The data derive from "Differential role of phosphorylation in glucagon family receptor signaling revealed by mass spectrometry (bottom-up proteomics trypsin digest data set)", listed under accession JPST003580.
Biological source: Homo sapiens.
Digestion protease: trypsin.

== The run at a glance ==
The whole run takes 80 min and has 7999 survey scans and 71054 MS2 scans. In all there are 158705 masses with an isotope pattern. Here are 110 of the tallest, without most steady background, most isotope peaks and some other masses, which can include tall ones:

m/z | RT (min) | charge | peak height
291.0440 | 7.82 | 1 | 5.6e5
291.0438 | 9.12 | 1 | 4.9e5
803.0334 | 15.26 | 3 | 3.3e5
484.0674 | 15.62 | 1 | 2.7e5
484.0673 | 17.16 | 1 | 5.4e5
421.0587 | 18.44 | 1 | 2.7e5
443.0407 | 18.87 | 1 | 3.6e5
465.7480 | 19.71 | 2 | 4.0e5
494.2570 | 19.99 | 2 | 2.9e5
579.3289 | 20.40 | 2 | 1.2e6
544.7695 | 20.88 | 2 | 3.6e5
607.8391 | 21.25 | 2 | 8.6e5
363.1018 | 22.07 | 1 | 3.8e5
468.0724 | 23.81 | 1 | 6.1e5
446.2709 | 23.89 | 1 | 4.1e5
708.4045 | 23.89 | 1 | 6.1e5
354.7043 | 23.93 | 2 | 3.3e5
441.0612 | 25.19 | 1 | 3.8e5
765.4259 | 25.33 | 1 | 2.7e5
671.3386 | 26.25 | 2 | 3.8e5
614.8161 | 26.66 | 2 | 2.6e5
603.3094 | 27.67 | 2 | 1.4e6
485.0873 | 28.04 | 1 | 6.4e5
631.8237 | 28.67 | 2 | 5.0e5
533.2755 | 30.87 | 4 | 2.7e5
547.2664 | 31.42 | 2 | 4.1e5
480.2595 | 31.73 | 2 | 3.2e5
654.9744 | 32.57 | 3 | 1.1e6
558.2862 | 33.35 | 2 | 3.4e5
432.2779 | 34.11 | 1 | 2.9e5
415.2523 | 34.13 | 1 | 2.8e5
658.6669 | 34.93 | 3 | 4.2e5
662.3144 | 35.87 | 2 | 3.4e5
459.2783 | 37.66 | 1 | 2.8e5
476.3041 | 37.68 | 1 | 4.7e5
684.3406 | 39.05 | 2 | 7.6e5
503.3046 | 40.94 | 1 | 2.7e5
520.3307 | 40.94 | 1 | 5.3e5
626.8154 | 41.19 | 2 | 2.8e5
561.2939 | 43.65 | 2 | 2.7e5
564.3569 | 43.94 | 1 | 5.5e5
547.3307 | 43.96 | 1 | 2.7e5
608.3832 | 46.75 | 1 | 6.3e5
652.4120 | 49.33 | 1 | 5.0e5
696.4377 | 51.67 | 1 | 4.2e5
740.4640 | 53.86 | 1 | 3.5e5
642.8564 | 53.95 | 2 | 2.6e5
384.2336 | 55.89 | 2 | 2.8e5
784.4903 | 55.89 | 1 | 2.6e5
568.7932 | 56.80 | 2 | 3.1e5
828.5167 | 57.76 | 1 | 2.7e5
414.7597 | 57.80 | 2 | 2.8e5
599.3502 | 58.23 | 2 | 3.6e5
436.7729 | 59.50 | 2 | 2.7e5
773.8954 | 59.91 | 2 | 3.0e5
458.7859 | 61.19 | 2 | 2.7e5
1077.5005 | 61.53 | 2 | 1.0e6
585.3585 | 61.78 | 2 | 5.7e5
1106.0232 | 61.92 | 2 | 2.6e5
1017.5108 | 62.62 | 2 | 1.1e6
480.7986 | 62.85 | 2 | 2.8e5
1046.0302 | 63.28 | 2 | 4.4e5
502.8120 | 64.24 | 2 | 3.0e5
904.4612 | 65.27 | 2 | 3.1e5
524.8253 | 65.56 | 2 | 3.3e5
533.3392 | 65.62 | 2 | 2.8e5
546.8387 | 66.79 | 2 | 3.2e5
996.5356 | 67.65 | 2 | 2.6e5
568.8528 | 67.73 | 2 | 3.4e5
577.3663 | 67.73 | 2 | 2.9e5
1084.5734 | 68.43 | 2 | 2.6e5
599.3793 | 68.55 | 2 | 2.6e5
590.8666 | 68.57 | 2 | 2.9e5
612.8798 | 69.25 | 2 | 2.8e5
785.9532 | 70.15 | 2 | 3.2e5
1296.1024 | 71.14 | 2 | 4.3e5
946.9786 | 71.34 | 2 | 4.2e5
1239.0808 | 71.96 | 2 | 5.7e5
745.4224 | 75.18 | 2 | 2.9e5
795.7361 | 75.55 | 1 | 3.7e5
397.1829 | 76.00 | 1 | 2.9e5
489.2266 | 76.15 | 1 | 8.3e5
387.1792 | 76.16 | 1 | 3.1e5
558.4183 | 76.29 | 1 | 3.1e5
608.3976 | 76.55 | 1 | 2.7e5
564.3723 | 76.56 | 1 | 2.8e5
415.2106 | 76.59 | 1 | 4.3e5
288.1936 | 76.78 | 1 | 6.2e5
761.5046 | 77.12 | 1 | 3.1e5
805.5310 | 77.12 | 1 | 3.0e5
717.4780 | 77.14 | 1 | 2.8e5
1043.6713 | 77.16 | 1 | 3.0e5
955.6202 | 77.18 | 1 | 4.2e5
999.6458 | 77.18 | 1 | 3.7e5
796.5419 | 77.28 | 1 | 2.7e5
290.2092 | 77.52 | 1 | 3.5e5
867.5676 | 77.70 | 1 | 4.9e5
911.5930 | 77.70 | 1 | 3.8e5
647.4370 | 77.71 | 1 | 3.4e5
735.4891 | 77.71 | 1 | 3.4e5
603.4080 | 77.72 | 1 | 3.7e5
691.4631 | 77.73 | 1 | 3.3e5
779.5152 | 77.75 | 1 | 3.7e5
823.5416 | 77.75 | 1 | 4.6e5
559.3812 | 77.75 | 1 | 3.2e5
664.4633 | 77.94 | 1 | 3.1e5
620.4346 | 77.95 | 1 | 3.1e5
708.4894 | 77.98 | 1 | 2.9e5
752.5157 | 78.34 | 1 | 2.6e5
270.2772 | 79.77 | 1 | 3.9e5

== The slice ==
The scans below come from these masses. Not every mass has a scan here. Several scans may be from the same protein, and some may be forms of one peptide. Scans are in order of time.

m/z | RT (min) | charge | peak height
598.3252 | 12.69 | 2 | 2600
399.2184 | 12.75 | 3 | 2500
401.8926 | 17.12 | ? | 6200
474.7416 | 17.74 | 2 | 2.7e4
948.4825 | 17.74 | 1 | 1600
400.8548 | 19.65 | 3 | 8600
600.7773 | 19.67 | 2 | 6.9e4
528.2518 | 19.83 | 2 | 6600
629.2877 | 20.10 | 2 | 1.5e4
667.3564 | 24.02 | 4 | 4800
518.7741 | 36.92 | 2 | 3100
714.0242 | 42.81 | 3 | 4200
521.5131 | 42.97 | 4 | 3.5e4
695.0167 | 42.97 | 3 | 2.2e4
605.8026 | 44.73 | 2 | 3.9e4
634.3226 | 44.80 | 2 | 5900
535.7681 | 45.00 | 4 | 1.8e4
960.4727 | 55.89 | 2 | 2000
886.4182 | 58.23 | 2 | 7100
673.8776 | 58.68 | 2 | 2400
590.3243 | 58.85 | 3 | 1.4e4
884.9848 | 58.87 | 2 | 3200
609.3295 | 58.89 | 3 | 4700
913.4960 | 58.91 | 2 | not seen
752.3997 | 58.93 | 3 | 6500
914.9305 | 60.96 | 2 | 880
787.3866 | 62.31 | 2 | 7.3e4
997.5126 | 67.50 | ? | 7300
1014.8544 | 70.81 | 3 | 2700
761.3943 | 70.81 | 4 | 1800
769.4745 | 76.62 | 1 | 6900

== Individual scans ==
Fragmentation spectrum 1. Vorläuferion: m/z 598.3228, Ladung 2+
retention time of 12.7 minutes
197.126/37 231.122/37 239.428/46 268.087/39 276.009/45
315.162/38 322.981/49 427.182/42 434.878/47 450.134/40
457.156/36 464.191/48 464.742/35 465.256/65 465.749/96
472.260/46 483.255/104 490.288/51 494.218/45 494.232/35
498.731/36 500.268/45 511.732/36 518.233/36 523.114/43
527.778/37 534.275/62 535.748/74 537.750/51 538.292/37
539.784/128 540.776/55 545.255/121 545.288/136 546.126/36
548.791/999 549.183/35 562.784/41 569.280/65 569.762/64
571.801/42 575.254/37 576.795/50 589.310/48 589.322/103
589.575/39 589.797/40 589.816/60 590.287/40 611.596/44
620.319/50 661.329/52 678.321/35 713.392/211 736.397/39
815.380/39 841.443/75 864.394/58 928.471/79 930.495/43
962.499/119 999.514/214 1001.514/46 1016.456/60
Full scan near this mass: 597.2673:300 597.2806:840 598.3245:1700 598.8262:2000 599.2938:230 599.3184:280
Labelled peaks:
713.392,y6
841.443,y7
928.471,y8
464.742,y8^2+
999.514,y9
500.268,y9^2+
548.791,y10^2+
197.126,b2
483.255,b5
736.397,b7
962.499,b9
539.784,y10-H2O^2+
589.322,prec-H2O^2+
589.816,prec-NH3^2+
Rank 1: VPASQPRPESK
How sure: 99%
Other possibilities: none close
From: Ras GTPase-activating protein-binding protein 1 (G3BP1, Q13283)

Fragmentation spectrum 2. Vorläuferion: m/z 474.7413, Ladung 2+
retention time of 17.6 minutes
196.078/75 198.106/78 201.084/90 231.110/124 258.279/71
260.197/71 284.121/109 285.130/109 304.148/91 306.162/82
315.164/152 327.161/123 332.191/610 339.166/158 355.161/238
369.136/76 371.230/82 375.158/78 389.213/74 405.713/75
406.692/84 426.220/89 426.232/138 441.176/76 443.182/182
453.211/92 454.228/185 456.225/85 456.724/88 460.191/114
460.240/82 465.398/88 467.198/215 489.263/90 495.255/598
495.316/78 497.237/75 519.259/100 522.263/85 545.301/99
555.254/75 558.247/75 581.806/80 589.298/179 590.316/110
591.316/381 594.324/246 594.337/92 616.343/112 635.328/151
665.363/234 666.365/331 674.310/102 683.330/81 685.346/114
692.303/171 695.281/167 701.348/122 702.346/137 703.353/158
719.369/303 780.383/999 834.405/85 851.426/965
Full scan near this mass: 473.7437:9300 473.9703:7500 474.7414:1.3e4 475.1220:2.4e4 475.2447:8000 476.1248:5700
Labelled peaks:
332.191,y3
495.255,y4
594.324,y5
665.363,y6
780.383,y7
851.426,y8
426.220,y8^2+
284.121,b3
355.161,b4
454.228,b5
674.310,b7
315.164,y3-NH3
834.405,y8-NH3
426.232,a5
Rank 1: PADAVYGQK
How sure: 99%
Other possibilities: none close
From: Ras GTPase-activating protein-binding protein 1 (G3BP1, Q13283)

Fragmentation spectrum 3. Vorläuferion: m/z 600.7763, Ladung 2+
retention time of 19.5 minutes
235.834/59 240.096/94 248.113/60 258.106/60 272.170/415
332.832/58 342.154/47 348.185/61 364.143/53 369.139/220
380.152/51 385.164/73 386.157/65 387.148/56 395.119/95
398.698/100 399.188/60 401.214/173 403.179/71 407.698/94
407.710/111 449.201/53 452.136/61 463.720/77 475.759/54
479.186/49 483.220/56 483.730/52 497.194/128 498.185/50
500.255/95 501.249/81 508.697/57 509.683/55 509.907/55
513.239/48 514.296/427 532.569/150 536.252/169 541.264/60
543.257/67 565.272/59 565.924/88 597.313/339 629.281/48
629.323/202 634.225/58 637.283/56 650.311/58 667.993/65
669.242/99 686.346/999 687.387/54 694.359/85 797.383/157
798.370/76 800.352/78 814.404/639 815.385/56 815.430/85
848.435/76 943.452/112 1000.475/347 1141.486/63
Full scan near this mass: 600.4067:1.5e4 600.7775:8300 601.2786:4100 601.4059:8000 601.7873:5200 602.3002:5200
Labelled peaks:
272.170,y2
401.214,y3
514.296,y4
629.323,y5
686.346,y6
814.404,y7
407.710,y7^2+
943.452,y8
1000.475,y9
536.252,y10^2+
258.106,b3
387.148,b4
800.352,b8
797.383,y7-NH3
398.698,y7-H2O^2+
399.188,y7-NH3^2+
463.720,y8-NH3^2+
240.096,b3-H2O
369.139,b4-H2O
497.194,b5-H2O
498.185,b5-NH3
669.242,b7-H2O
Rank 1: EAGEQGDIEPR
How sure: 99%
Other possibilities: none close
From: Ras GTPase-activating protein-binding protein 1 (G3BP1, Q13283)

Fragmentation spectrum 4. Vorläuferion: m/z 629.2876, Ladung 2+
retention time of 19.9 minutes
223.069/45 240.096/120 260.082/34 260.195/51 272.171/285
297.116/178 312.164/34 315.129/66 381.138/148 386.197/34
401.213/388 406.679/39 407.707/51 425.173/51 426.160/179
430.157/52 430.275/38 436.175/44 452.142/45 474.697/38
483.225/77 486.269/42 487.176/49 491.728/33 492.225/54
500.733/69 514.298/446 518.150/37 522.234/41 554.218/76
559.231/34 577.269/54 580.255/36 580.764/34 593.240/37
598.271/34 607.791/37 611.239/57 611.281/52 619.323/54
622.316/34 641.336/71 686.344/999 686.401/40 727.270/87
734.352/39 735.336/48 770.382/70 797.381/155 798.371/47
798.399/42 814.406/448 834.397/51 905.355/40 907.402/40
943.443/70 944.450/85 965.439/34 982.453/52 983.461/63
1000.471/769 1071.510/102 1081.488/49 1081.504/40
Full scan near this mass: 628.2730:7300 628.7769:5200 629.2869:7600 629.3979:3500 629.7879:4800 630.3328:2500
Labelled peaks:
272.171,y2
401.213,y3
514.298,y4
686.344,y6
814.406,y7
407.707,y7^2+
943.443,y8
1000.471,y9
500.733,y9^2+
1071.510,y10
315.129,b3
797.381,y7-NH3
982.453,y9-H2O
491.728,y9-H2O^2+
492.225,y9-NH3^2+
240.096,b2-H2O
297.116,b3-H2O
426.160,b4-H2O
554.218,b5-H2O
611.239,b6-H2O
430.157,internal EQGD
983.461,y9-H2O 13C
Rank 1: (+57.02)-EAGEQGDIEPR
How sure: 50%
Other possibilities: E(+57.02)AGEQGDIEPR, probability 35%
From: Ras GTPase-activating protein-binding protein 1 (G3BP1, Q13283)

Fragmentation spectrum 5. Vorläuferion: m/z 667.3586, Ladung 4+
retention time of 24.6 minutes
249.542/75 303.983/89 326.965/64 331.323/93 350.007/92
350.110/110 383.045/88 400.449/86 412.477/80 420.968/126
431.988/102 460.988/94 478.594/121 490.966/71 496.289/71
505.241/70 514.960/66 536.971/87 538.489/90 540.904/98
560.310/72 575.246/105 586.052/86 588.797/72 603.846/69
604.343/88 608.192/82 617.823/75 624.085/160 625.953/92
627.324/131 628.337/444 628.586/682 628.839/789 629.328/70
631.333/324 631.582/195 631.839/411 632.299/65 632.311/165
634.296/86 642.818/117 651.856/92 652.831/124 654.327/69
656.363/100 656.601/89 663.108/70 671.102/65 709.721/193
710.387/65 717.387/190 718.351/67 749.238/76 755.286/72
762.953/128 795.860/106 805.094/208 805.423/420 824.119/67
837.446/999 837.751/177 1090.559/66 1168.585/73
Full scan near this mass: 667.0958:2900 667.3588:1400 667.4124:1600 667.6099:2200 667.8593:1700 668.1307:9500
Labelled peaks: -
Rank 1: none found

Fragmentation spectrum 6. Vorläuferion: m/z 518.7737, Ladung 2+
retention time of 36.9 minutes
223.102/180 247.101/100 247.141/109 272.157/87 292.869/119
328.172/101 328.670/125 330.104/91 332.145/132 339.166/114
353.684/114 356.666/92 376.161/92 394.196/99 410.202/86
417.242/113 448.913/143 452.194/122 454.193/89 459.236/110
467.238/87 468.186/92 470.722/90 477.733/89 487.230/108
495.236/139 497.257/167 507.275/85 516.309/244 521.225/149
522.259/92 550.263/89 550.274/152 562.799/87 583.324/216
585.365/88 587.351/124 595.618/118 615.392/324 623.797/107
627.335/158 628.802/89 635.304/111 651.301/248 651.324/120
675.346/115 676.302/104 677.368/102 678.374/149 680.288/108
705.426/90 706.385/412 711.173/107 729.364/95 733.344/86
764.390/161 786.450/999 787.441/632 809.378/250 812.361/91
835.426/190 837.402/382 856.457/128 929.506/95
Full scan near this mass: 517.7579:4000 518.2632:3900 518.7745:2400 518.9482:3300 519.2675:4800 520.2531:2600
Labelled peaks:
417.242,y3
516.309,y4
615.392,y5
786.450,y7
521.225,b5
223.102,a2
Rank 1: SYGNVVELR
How sure: 95%
Other possibilities: none close
From: Ras GTPase-activating protein-binding protein 1 (G3BP1, Q13283)

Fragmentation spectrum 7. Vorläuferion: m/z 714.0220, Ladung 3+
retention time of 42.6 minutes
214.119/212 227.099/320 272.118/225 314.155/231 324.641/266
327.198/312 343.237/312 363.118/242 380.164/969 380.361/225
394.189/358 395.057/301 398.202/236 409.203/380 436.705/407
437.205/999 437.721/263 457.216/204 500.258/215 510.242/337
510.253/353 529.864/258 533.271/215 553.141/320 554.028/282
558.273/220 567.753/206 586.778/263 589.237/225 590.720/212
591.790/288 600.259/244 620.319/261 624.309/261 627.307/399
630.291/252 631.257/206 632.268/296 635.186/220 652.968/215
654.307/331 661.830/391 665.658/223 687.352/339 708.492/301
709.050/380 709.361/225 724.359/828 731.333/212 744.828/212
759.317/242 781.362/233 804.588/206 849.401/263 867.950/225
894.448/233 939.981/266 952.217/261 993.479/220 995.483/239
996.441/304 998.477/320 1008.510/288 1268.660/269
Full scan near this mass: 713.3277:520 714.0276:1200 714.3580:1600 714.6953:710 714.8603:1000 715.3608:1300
Labelled peaks:
627.307,y5
314.155,y5^2+
724.359,y6
1008.510,y9
1268.660,y11
631.257,b5
759.317,b6
380.164,b6^2+
436.705,b7^2+
510.242,b8^2+
939.981,b16^2+
558.273,b9-NH3^2+
586.778,b10-NH3^2+
Rank 1: (+57.02)-HPDSHQLFIGNLPHEVDK
How sure: 15%
Other possibilities: HPDSH(+57.02)QLFIGNLPHEVDK, probability 10%; H(+57.02)PDSHQLFIGNLPHEVDK, probability 10%
From: Ras GTPase-activating protein-binding protein 1 (G3BP1, Q13283), if the peptide is right

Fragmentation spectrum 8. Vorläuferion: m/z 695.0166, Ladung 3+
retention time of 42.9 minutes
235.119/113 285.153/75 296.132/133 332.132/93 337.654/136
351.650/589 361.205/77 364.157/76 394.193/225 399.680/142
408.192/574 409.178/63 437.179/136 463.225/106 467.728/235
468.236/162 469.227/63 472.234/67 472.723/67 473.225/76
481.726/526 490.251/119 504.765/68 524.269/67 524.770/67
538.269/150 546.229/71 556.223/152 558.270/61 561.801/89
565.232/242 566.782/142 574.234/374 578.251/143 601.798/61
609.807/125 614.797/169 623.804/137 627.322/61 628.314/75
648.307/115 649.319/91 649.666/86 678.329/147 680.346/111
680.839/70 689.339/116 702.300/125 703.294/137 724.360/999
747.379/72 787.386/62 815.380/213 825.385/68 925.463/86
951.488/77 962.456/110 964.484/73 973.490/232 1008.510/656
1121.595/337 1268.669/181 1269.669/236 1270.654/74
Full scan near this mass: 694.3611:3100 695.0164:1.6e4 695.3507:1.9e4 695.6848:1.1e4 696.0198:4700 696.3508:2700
Labelled peaks:
361.205,y3
490.251,y4
627.322,y5
724.360,y6
951.488,y8
1008.510,y9
504.765,y9^2+
1121.595,y10
1268.669,y11
973.490,y17^2+
235.119,b2
437.179,b4
574.234,b5
702.300,b6
351.650,b6^2+
815.380,b7
408.192,b7^2+
962.456,b8
481.726,b8^2+
538.269,b9^2+
566.782,b10^2+
623.804,b11^2+
680.346,b12^2+
472.234,y4-H2O
473.225,y4-NH3
467.728,y8-NH3^2+
964.484,y17-H2O^2+
332.132,b3-H2O
556.223,b5-H2O
399.680,b7-NH3^2+
472.723,b8-H2O^2+
558.270,b10-NH3^2+
614.797,b11-H2O^2+
787.386,a7
689.339,prec-NH3^3+
285.153,internal IGN
565.232,internal PDSHQ
1269.669,y11 13C
Rank 1: HPDSHQLFIGNLPHEVDK
How sure: 99%
Other possibilities: none close
From: Ras GTPase-activating protein-binding protein 1 (G3BP1, Q13283)

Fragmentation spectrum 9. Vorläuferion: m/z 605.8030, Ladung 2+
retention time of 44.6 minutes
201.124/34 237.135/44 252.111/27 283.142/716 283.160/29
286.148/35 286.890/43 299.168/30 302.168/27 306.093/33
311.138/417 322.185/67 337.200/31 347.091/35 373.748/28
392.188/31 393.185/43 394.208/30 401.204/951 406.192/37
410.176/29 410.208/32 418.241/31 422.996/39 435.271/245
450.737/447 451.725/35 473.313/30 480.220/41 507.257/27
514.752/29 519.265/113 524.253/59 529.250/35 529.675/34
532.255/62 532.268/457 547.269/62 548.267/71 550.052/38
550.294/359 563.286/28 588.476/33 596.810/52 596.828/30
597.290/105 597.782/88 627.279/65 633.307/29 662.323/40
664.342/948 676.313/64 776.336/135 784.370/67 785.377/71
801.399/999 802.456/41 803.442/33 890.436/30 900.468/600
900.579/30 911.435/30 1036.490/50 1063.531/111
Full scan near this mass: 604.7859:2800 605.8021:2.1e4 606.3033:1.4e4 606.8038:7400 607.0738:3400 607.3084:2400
Labelled peaks:
322.185,y2
435.271,y3
550.294,y4
664.342,y5
801.399,y6
401.204,y6^2+
900.468,y7
450.737,y7^2+
1063.531,y8
532.268,y8^2+
311.138,b2
410.208,b3
547.269,b4
776.336,b6
1036.490,b8
418.241,y3-NH3
784.370,y6-NH3
529.250,b4-H2O
283.142,a2
597.290,prec-NH3^2+
237.135,internal VH
252.111,internal HN
480.220,internal HNDI
Rank 1: FYVHNDIFR
How sure: 99%
Other possibilities: none close
From: Ras GTPase-activating protein-binding protein 1 (G3BP1, Q13283)

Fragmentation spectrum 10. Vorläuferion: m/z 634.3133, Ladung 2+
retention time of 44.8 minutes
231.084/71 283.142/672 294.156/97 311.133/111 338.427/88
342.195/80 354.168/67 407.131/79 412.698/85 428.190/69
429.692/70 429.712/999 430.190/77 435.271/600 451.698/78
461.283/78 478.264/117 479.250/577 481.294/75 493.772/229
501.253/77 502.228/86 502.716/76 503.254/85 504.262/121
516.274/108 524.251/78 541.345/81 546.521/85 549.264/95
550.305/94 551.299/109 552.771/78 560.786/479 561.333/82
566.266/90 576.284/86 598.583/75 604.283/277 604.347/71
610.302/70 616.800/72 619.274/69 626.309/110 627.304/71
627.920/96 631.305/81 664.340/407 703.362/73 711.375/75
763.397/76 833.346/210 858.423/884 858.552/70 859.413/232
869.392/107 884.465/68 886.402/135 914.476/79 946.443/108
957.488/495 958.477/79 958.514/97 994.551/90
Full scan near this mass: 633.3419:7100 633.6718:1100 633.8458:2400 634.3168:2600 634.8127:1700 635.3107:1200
Relative to scan 9, the neutral mass is about 57.02 Da heavier. Recurring here: scan 9's y3, y4 and y5. Moved by the same mass, divided by the ion's charge: scan 9's b4 to 604.283, b6 to 833.346, y6 to 858.423, y6^2+ to 429.712, y7 to 957.488.
Labelled peaks:
435.271,y3
550.305,y4
664.340,y5
858.423,y6
429.712,y6^2+
957.488,y7
479.250,y7^2+
560.786,y8^2+
604.283,b4
833.346,b6
946.443,b7
283.142,a2
294.156,internal VH(+57.02)
Rank 1: FYVH(+57.02)NDIFR
How sure: 90%
Other possibilities: none close
From: Ras GTPase-activating protein-binding protein 1 (G3BP1, Q13283)

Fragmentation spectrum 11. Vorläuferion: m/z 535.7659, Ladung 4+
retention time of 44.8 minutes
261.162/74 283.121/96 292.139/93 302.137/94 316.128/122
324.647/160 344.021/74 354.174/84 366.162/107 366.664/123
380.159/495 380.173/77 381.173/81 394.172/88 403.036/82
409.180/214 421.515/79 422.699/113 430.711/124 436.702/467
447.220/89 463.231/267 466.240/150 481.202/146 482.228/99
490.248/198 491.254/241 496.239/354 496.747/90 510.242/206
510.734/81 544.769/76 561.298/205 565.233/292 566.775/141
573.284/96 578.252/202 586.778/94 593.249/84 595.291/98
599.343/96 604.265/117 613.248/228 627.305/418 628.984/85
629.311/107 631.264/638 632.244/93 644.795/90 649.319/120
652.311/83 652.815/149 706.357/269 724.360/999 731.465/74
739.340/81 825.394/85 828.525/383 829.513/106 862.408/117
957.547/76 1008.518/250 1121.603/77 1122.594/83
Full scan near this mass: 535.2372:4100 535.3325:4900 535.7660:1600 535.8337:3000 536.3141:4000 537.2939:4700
Against scan 8, this peptide measures about 57.01 Da heavier. The peaks in common include that scan's y4, y6, y9 and y10. Shifted by that mass, divided by the ion's charge: that scan's b6^2+ to 380.159, b7^2+ to 436.702, b8^2+ to 510.242, b9^2+ to 566.775, b10^2+ to 595.291.
Labelled peaks:
490.248,y4
627.305,y5
724.360,y6
1008.518,y9
1121.603,y10
561.298,y10^2+
649.319,y17^3+
292.139,b2
631.264,b5
316.128,b5^2+
380.159,b6^2+
436.702,b7^2+
510.242,b8^2+
566.775,b9^2+
595.291,b10^2+
652.311,b11^2+
706.357,y6-H2O
354.174,y6-NH3^2+
496.239,y9-NH3^2+
613.248,b5-H2O
586.778,b10-NH3^2+
463.231,internal PHEV
466.240,internal SHQL
481.202,internal HEVD
565.233,internal PDSHQ
578.252,internal PHEVD
Rank 1: H(+57.02)PDSHQLFIGNLPHEVDK
How sure: 50%
Other possibilities: (+57.02)-HPDSHQLFIGNLPHEVDK, probability 20%; HPDSH(+57.02)QLFIGNLPHEVDK, probability 5%
From: Ras GTPase-activating protein-binding protein 1 (G3BP1, Q13283), if the peptide is right

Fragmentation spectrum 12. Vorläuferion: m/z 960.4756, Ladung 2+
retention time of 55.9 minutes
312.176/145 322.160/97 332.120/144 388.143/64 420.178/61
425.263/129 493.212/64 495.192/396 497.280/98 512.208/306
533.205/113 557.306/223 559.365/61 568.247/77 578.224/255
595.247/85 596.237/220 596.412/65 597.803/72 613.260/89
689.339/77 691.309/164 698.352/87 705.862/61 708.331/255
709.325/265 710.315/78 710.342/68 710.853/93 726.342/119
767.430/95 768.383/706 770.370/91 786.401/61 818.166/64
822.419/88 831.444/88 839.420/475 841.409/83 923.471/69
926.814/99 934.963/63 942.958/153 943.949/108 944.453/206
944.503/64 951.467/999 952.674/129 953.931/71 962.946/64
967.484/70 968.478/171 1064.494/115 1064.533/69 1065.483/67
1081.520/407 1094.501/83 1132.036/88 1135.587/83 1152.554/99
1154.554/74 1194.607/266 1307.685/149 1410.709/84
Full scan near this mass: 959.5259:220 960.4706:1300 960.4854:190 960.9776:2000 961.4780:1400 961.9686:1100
Labelled peaks:
312.176,y2
425.263,y3
768.383,y6
967.484,y8
1194.607,y10
597.803,y10^2+
1307.685,y11
786.401,y13^2+
512.208,b3
613.260,b4
726.342,b5
839.420,b6
1081.520,b8
1152.554,b9
332.120,b2-NH3
495.192,b3-NH3
595.247,b4-H2O
596.237,b4-NH3
708.331,b5-H2O
709.325,b5-NH3
822.419,b6-NH3
1064.494,b8-NH3
698.352,a5
951.467,prec-H2O^2+
Rank 1: (+57.02)-QYYTLLNQAPDMLHR
How sure: 75%
Other possibilities: none close
From: Ras GTPase-activating protein-binding protein 1 (G3BP1, Q13283), if the peptide is right

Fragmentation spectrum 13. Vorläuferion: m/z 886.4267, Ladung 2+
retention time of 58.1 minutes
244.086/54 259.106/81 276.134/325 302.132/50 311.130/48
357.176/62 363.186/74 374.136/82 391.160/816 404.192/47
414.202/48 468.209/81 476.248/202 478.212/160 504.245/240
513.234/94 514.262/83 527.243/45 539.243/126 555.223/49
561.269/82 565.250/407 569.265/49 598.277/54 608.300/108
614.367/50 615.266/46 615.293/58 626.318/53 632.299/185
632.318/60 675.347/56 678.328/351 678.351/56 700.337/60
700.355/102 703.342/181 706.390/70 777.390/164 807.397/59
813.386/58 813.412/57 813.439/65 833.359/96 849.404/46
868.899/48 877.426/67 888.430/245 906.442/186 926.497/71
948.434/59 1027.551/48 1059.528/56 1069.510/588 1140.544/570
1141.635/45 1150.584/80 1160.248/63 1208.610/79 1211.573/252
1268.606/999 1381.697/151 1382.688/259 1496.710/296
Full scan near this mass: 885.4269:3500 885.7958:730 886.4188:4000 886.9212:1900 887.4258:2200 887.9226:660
Labelled peaks:
363.186,y3
478.212,y4
565.250,y5
678.328,y6
777.390,y7
906.442,y8
1069.510,y9
1140.544,y10
1211.573,y11
1268.606,y12
1381.697,y13
276.134,b2
391.160,b3
504.245,b4
561.269,b5
632.299,b6
703.342,b7
1496.710,b14
888.430,y8-H2O
259.106,b2-NH3
374.136,b3-NH3
615.266,b6-NH3
476.248,a4
675.347,a7
877.426,prec-H2O^2+
357.176,internal QDL
Rank 1: FQDLGAAYEVLSDSEK
How sure: 99%
Other possibilities: none close
From: DnaJ homolog subfamily B member 11 (DNAJB11, Q9UBS4)

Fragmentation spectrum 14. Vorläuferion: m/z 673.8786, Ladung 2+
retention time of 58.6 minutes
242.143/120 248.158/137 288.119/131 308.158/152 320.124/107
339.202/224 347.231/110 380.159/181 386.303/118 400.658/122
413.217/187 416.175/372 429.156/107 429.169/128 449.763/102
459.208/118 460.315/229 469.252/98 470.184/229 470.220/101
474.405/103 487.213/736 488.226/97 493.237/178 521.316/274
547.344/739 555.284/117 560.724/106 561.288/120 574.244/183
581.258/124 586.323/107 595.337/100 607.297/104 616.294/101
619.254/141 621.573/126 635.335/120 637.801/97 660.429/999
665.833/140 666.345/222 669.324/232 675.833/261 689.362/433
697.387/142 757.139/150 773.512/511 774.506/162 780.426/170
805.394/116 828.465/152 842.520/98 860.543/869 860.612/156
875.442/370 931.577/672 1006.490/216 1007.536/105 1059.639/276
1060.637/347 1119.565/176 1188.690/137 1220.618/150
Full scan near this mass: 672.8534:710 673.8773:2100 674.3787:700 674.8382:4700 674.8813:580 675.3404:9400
Labelled peaks:
248.158,y2
347.231,y3
460.315,y4
547.344,y5
660.429,y6
773.512,y7
860.543,y8
931.577,y9
1059.639,y10
1188.690,y11
288.119,b3
416.175,b4
487.213,b5
574.244,b6
842.520,y8-H2O
521.316,y10-H2O^2+
586.323,y11-NH3^2+
470.184,b5-NH3
669.324,b7-H2O
1060.637,y10 13C
Rank 1: SAEQASILSLVTK
How sure: 99%
Other possibilities: none close
From: Interleukin enhancer-binding factor 2 (ILF2, Q12905)

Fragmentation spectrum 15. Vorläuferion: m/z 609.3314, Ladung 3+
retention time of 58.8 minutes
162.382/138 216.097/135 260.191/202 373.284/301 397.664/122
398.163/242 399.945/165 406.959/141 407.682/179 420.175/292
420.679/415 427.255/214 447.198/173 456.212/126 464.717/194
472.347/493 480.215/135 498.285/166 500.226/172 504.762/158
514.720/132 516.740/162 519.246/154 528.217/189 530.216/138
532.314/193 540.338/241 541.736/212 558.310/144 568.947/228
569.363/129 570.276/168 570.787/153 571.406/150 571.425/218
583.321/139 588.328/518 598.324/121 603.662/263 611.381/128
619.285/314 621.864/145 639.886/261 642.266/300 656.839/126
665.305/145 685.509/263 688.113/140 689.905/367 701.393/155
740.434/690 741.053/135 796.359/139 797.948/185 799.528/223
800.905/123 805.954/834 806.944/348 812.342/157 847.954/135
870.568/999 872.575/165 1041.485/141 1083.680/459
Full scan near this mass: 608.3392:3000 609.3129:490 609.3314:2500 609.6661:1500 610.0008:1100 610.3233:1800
Labelled peaks:
373.284,y3
472.347,y4
571.425,y5
799.528,y7
870.568,y8
1083.680,y10
689.905,y13^2+
740.434,y14^2+
805.954,y15^2+
216.097,b2
847.954,y16-NH3^2+
420.175,b8-H2O^2+
619.285,b12-H2O^2+
603.662,prec-NH3^3+
427.255,internal DLVV
Rank 1: (+57.02)-GTMTTGHNVADLVVILK
How sure: 65%
Other possibilities: none close
From: Interleukin enhancer-binding factor 2 (ILF2, Q12905), if the peptide is right

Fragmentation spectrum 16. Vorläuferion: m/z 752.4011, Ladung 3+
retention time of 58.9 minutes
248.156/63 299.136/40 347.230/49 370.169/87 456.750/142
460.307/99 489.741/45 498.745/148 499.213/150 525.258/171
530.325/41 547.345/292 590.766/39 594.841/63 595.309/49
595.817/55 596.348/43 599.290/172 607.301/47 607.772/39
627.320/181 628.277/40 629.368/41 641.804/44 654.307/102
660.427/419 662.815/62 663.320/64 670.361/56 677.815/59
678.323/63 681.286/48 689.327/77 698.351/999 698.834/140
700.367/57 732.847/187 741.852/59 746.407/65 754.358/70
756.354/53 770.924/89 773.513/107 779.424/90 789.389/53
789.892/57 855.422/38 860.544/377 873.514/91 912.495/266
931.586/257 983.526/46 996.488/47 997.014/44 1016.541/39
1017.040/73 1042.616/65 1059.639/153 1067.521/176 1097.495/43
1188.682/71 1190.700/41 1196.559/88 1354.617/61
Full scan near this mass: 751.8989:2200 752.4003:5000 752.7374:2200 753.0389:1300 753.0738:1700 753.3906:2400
Against scan 14, the neutral mass is about 908.44 Da heavier. Shared peaks include scan 14's y4, y5, y6, y7, y8, y9, y10 and y11. Shifted by that mass: scan 14's b3 to 1196.559 (b11 here).
Labelled peaks:
248.156,y2
347.230,y3
460.307,y4
547.345,y5
660.427,y6
773.513,y7
860.544,y8
931.586,y9
1059.639,y10
530.325,y10^2+
1188.682,y11
594.841,y11^2+
779.424,y15^2+
700.367,y20^3+
627.320,b5
698.351,b6
996.488,b9
498.745,b9^2+
1067.521,b10
1196.559,b11
662.815,b12^2+
741.852,b14^2+
1042.616,y10-NH3
770.924,y15-NH3^2+
489.741,b9-H2O^2+
525.258,b10-H2O^2+
654.307,b12-NH3^2+
689.327,b13-H2O^2+
732.847,b14-H2O^2+
789.389,b15-H2O^2+
789.892,b15-NH3^2+
670.361,a6
746.407,prec-H2O^3+
299.136,internal PNS
370.169,internal APNS
499.213,internal PNSAE
663.320,b12^2+ 13C
Rank 1: RNQDLAPNSAEQASILSLVTK
How sure: 99%
Other possibilities: none close
From: Interleukin enhancer-binding factor 2 (ILF2, Q12905)

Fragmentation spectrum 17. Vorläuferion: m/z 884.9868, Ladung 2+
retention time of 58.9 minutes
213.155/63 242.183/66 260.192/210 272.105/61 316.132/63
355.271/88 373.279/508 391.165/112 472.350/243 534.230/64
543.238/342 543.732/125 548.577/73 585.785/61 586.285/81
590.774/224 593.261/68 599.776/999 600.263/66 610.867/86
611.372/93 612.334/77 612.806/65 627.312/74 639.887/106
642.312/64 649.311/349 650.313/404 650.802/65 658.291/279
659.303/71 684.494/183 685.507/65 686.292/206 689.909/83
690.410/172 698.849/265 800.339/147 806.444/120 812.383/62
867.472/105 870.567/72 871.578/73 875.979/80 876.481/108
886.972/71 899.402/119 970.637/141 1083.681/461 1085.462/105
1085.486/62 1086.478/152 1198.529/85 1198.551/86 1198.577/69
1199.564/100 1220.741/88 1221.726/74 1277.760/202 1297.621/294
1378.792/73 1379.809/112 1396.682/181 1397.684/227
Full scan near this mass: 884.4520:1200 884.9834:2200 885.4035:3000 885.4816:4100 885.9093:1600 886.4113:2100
Labelled peaks:
260.192,y2
373.279,y3
472.350,y4
684.494,y6
870.567,y8
1083.681,y10
1220.741,y11
610.867,y11^2+
1277.760,y12
1378.792,y13
689.909,y13^2+
391.165,b4
686.292,b7
800.339,b8
899.402,b9
1085.462,b11
543.238,b11^2+
1198.551,b12
599.776,b12^2+
1297.621,b13
649.311,b13^2+
1396.682,b14
698.849,b14^2+
355.271,y3-H2O
272.105,b3-H2O
534.230,b11-H2O^2+
590.774,b12-H2O^2+
875.979,prec-H2O^2+
876.481,prec-NH3^2+
611.372,y11^2+ 13C
871.578,y8 13C
1199.564,b12 13C
1397.684,b14 13C
Rank 1: GTMTTGHNVADLVVILK
How sure: 99%
Other possibilities: none close
From: Interleukin enhancer-binding factor 2 (ILF2, Q12905)

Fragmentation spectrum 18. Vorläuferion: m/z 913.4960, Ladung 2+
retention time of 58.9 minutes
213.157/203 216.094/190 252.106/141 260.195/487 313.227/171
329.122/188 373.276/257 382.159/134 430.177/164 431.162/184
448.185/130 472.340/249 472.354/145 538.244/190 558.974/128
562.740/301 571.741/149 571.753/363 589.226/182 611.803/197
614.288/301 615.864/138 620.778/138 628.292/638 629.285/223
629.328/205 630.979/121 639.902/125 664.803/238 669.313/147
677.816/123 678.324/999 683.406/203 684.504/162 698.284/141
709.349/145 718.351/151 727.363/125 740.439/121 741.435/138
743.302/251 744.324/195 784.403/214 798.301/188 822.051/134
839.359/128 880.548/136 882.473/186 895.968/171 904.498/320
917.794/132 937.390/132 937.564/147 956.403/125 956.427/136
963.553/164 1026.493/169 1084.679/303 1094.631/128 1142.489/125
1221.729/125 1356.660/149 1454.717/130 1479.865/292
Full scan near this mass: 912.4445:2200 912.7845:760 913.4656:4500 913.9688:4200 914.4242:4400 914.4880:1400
Relative to scan 17, this peptide measures about 57.02 Da heavier. Recurring here: that scan's y2, y3, y4 and y6. Moved by the same mass, divided by the ion's charge: that scan's b4 to 448.185, b7 to 743.302, b9 to 956.427, b11 to 1142.489, b11^2+ to 571.753.
Labelled peaks:
260.195,y2
373.276,y3
472.354,y4
684.504,y6
1479.865,y14
740.439,y14^2+
216.094,b2
448.185,b4
743.302,b7
956.427,b9
1142.489,b11
571.753,b11^2+
628.292,b12^2+
677.816,b13^2+
727.363,b14^2+
329.122,b3-H2O
430.177,b4-H2O
839.359,b8-H2O
562.740,b11-H2O^2+
669.313,b13-NH3^2+
718.351,b14-H2O^2+
904.498,prec-H2O^2+
Rank 1: (+57.02)-GTMTTGHNVADLVVILK
How sure: 65%
Other possibilities: none close
From: Interleukin enhancer-binding factor 2 (ILF2, Q12905), if the peptide is right

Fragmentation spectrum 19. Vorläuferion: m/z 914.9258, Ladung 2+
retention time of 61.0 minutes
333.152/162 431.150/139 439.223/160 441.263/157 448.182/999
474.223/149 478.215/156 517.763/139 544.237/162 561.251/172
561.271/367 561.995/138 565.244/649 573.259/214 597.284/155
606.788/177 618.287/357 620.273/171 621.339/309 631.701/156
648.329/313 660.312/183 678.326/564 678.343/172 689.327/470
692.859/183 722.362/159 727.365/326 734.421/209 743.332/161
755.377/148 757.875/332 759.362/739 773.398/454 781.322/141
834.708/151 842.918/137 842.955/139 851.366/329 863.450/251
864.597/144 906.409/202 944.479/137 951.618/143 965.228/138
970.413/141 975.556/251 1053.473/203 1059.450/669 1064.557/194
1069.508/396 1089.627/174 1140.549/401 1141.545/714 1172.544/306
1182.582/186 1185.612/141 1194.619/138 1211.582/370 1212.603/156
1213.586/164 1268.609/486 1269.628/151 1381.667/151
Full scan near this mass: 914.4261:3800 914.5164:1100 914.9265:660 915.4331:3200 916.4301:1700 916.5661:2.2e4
Relative to scan 13, the neutral mass is about 57.00 Da heavier. Shared peaks include that scan's y4, y5, y6, y9, y10, y11, y12 and y13.
Labelled peaks:
478.215,y4
565.244,y5
678.326,y6
1069.508,y9
1140.549,y10
1211.582,y11
1268.609,y12
1381.667,y13
333.152,b2
448.182,b3
561.271,b4
618.287,b5
689.327,b6
660.312,y6-H2O
597.284,y11-H2O^2+
431.150,b3-NH3
544.237,b4-NH3
743.332,b7-NH3
906.409,prec-NH3^2+
Rank 1: (+57.02)-FQDLGAAYEVLSDSEK
How sure: 75%
Other possibilities: none close
From: DnaJ homolog subfamily B member 11 (DNAJB11, Q9UBS4), if the peptide is right

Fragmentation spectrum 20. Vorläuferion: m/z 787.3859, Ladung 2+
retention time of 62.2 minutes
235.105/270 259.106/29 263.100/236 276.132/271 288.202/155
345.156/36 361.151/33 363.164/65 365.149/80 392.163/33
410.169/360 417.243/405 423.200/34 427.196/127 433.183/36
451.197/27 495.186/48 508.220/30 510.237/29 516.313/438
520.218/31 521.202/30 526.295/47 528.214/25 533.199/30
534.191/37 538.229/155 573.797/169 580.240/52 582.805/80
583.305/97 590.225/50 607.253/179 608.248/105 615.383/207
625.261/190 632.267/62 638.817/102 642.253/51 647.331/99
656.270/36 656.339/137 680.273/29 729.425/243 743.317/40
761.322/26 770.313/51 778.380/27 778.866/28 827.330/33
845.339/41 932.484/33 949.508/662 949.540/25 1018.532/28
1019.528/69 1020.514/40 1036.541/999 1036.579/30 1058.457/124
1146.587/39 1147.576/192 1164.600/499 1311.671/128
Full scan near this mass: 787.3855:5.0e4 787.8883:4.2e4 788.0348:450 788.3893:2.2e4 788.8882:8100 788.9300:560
Against scan 6, this peptide measures about 537.22 Da heavier. Shared peaks include that scan's y3, y4 and y5. Moved by the same mass: scan 6's b5 to 1058.457 (b9 here).
Labelled peaks:
288.202,y2
417.243,y3
516.313,y4
615.383,y5
729.425,y6
949.508,y8
1036.541,y9
1164.600,y10
582.805,y10^2+
1311.671,y11
656.339,y11^2+
263.100,b2
410.169,b3
538.229,b4
625.261,b5
845.339,b7
1058.457,b9
932.484,y8-NH3
1018.532,y9-H2O
1146.587,y10-H2O
1147.576,y10-NH3
573.797,y10-H2O^2+
647.331,y11-H2O^2+
392.163,b3-H2O
520.218,b4-H2O
521.202,b4-NH3
607.253,b5-H2O
770.313,b6-H2O
827.330,b7-H2O
235.105,a2
510.237,a4
778.380,prec-H2O^2+
778.866,prec-NH3^2+
276.132,internal FQ
345.156,internal FQS-H2O
363.164,internal FQS
423.200,internal FFQ
583.305,y10^2+ 13C
Rank 1: DFFQSYGNVVELR
How sure: 99%
Other possibilities: none close
From: Ras GTPase-activating protein-binding protein 1 (G3BP1, Q13283)

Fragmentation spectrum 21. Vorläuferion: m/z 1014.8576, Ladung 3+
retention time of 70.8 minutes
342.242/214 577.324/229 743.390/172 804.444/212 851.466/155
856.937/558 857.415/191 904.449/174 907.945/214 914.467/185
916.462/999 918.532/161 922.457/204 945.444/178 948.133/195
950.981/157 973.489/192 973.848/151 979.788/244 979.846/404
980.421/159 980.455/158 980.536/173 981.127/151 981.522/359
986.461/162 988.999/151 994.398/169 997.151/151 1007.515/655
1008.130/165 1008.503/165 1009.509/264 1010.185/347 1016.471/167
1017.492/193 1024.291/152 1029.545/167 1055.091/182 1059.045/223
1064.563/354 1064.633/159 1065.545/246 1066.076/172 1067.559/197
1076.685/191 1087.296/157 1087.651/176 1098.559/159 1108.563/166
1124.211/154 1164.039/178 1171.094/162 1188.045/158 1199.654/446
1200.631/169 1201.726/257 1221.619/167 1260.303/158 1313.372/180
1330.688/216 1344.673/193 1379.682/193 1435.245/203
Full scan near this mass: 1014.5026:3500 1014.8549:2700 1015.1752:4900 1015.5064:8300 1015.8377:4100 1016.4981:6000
Labelled peaks:
916.462,y8
1029.545,y9
1199.654,y11
1330.688,y12
1016.471,b9
743.390,b14^2+
856.937,b16^2+
922.457,b17^2+
950.981,b18^2+
1007.515,b19^2+
1221.619,b23^2+
1098.559,b21-H2O^2+
Rank 1: HVDAH(+57.02)ATLNDGVVVQVMGLLSNNNQALR
How sure: 10%
Other possibilities: H(+57.02)VDAHATLNDGVVVQVMGLLSNNNQALR, probability 10%; (+57.02)-HVDAHATLNDGVVVQVMGLLSNNNQALR, probability 10%
From: Ras GTPase-activating protein-binding protein 1 (G3BP1, Q13283), if the peptide is right

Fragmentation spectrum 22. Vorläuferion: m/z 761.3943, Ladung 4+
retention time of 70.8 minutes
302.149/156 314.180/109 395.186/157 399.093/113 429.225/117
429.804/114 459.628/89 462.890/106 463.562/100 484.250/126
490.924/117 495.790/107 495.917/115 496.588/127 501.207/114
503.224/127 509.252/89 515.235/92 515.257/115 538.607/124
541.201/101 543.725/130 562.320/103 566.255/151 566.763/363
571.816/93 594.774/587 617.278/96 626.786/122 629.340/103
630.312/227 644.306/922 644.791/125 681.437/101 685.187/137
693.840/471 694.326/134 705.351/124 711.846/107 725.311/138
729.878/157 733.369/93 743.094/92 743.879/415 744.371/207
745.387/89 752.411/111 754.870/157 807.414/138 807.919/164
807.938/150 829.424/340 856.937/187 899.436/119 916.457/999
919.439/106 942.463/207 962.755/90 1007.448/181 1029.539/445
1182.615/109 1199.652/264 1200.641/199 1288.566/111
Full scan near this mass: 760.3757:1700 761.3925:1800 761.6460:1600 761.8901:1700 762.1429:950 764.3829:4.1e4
Labelled peaks:
829.424,y7
916.457,y8
1029.539,y9
571.816,y10^2+
1199.652,y11
617.278,b5
395.186,b7^2+
566.255,b10^2+
594.774,b11^2+
644.306,b12^2+
693.840,b13^2+
462.890,b13^3+
495.917,b14^3+
807.414,b15^2+
538.607,b15^3+
856.937,b16^2+
899.436,y8-NH3
1182.615,y11-NH3
942.463,b18-NH3^2+
807.919,b15^2+ 13C
Rank 1: (+57.02)-HVDAHATLNDGVVVQVMGLLSNNNQALR
How sure: 30%
Other possibilities: HVDAH(+57.02)ATLNDGVVVQVMGLLSNNNQALR, probability 20%; H(+57.02)VDAHATLNDGVVVQVMGLLSNNNQALR, probability 20%
From: Ras GTPase-activating protein-binding protein 1 (G3BP1, Q13283), if the peptide is right

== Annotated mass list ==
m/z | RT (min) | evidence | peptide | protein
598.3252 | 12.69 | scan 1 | VPASQPRPESK | G3BP1
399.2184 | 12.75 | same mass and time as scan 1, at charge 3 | VPASQPRPESK | G3BP1
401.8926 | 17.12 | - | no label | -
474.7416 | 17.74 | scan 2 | PADAVYGQK | G3BP1
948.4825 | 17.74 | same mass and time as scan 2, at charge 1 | PADAVYGQK | G3BP1
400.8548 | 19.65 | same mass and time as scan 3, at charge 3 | EAGEQGDIEPR | G3BP1
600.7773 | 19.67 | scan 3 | EAGEQGDIEPR | G3BP1
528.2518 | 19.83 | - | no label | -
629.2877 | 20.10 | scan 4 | (+57.02)-EAGEQGDIEPR (site uncertain) | G3BP1
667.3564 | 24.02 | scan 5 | no label | -
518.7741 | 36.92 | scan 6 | SYGNVVELR | G3BP1
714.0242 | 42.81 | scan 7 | (+57.02)-HPDSHQLFIGNLPHEVDK (only a guess) | G3BP1, if the peptide is right
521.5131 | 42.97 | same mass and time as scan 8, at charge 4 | HPDSHQLFIGNLPHEVDK | G3BP1
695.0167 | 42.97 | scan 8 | HPDSHQLFIGNLPHEVDK | G3BP1
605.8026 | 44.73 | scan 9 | FYVHNDIFR | G3BP1
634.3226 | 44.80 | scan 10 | FYVH(+57.02)NDIFR | G3BP1
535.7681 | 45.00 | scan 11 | H(+57.02)PDSHQLFIGNLPHEVDK (uncertain) | G3BP1, if the peptide is right
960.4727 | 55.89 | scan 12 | (+57.02)-QYYTLLNQAPDMLHR (uncertain) | G3BP1, if the peptide is right
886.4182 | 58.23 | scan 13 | FQDLGAAYEVLSDSEK | DNAJB11
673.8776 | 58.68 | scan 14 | SAEQASILSLVTK | ILF2
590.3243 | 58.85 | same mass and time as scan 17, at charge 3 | GTMTTGHNVADLVVILK | ILF2
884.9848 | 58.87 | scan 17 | GTMTTGHNVADLVVILK | ILF2
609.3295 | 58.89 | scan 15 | (+57.02)-GTMTTGHNVADLVVILK (uncertain) | ILF2, if the peptide is right
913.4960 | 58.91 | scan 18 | (+57.02)-GTMTTGHNVADLVVILK (uncertain) | ILF2, if the peptide is right
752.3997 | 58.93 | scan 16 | RNQDLAPNSAEQASILSLVTK | ILF2
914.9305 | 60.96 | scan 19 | (+57.02)-FQDLGAAYEVLSDSEK (uncertain) | DNAJB11, if the peptide is right
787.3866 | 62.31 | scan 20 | DFFQSYGNVVELR | G3BP1
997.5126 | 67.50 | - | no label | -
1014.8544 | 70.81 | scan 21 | HVDAH(+57.02)ATLNDGVVVQVMGLLSNNNQALR (only a guess) | G3BP1, if the peptide is right
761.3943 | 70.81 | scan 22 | (+57.02)-HVDAHATLNDGVVVQVMGLLSNNNQALR (only a guess) | G3BP1, if the peptide is right
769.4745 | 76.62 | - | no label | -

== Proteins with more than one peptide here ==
- Scans 1, 2, 3, 4, 6, 8, 9, 10 and 20: 7 peptides of Ras GTPase-activating protein-binding protein 1 (G3BP1, Q13283). These scans cover residues 51-59, 124-132, 277-287, 321-331, 336-353 and 358-370 of its 466 residues. Scans 7, 11, 12, 21 and 22 may belong here too.
- Scans 14, 16 and 17: 3 peptides of Interleukin enhancer-binding factor 2 (ILF2, Q12905). These scans cover residues 60-80 and 111-127 of its 390 residues. Scans 15 and 18 may belong here too.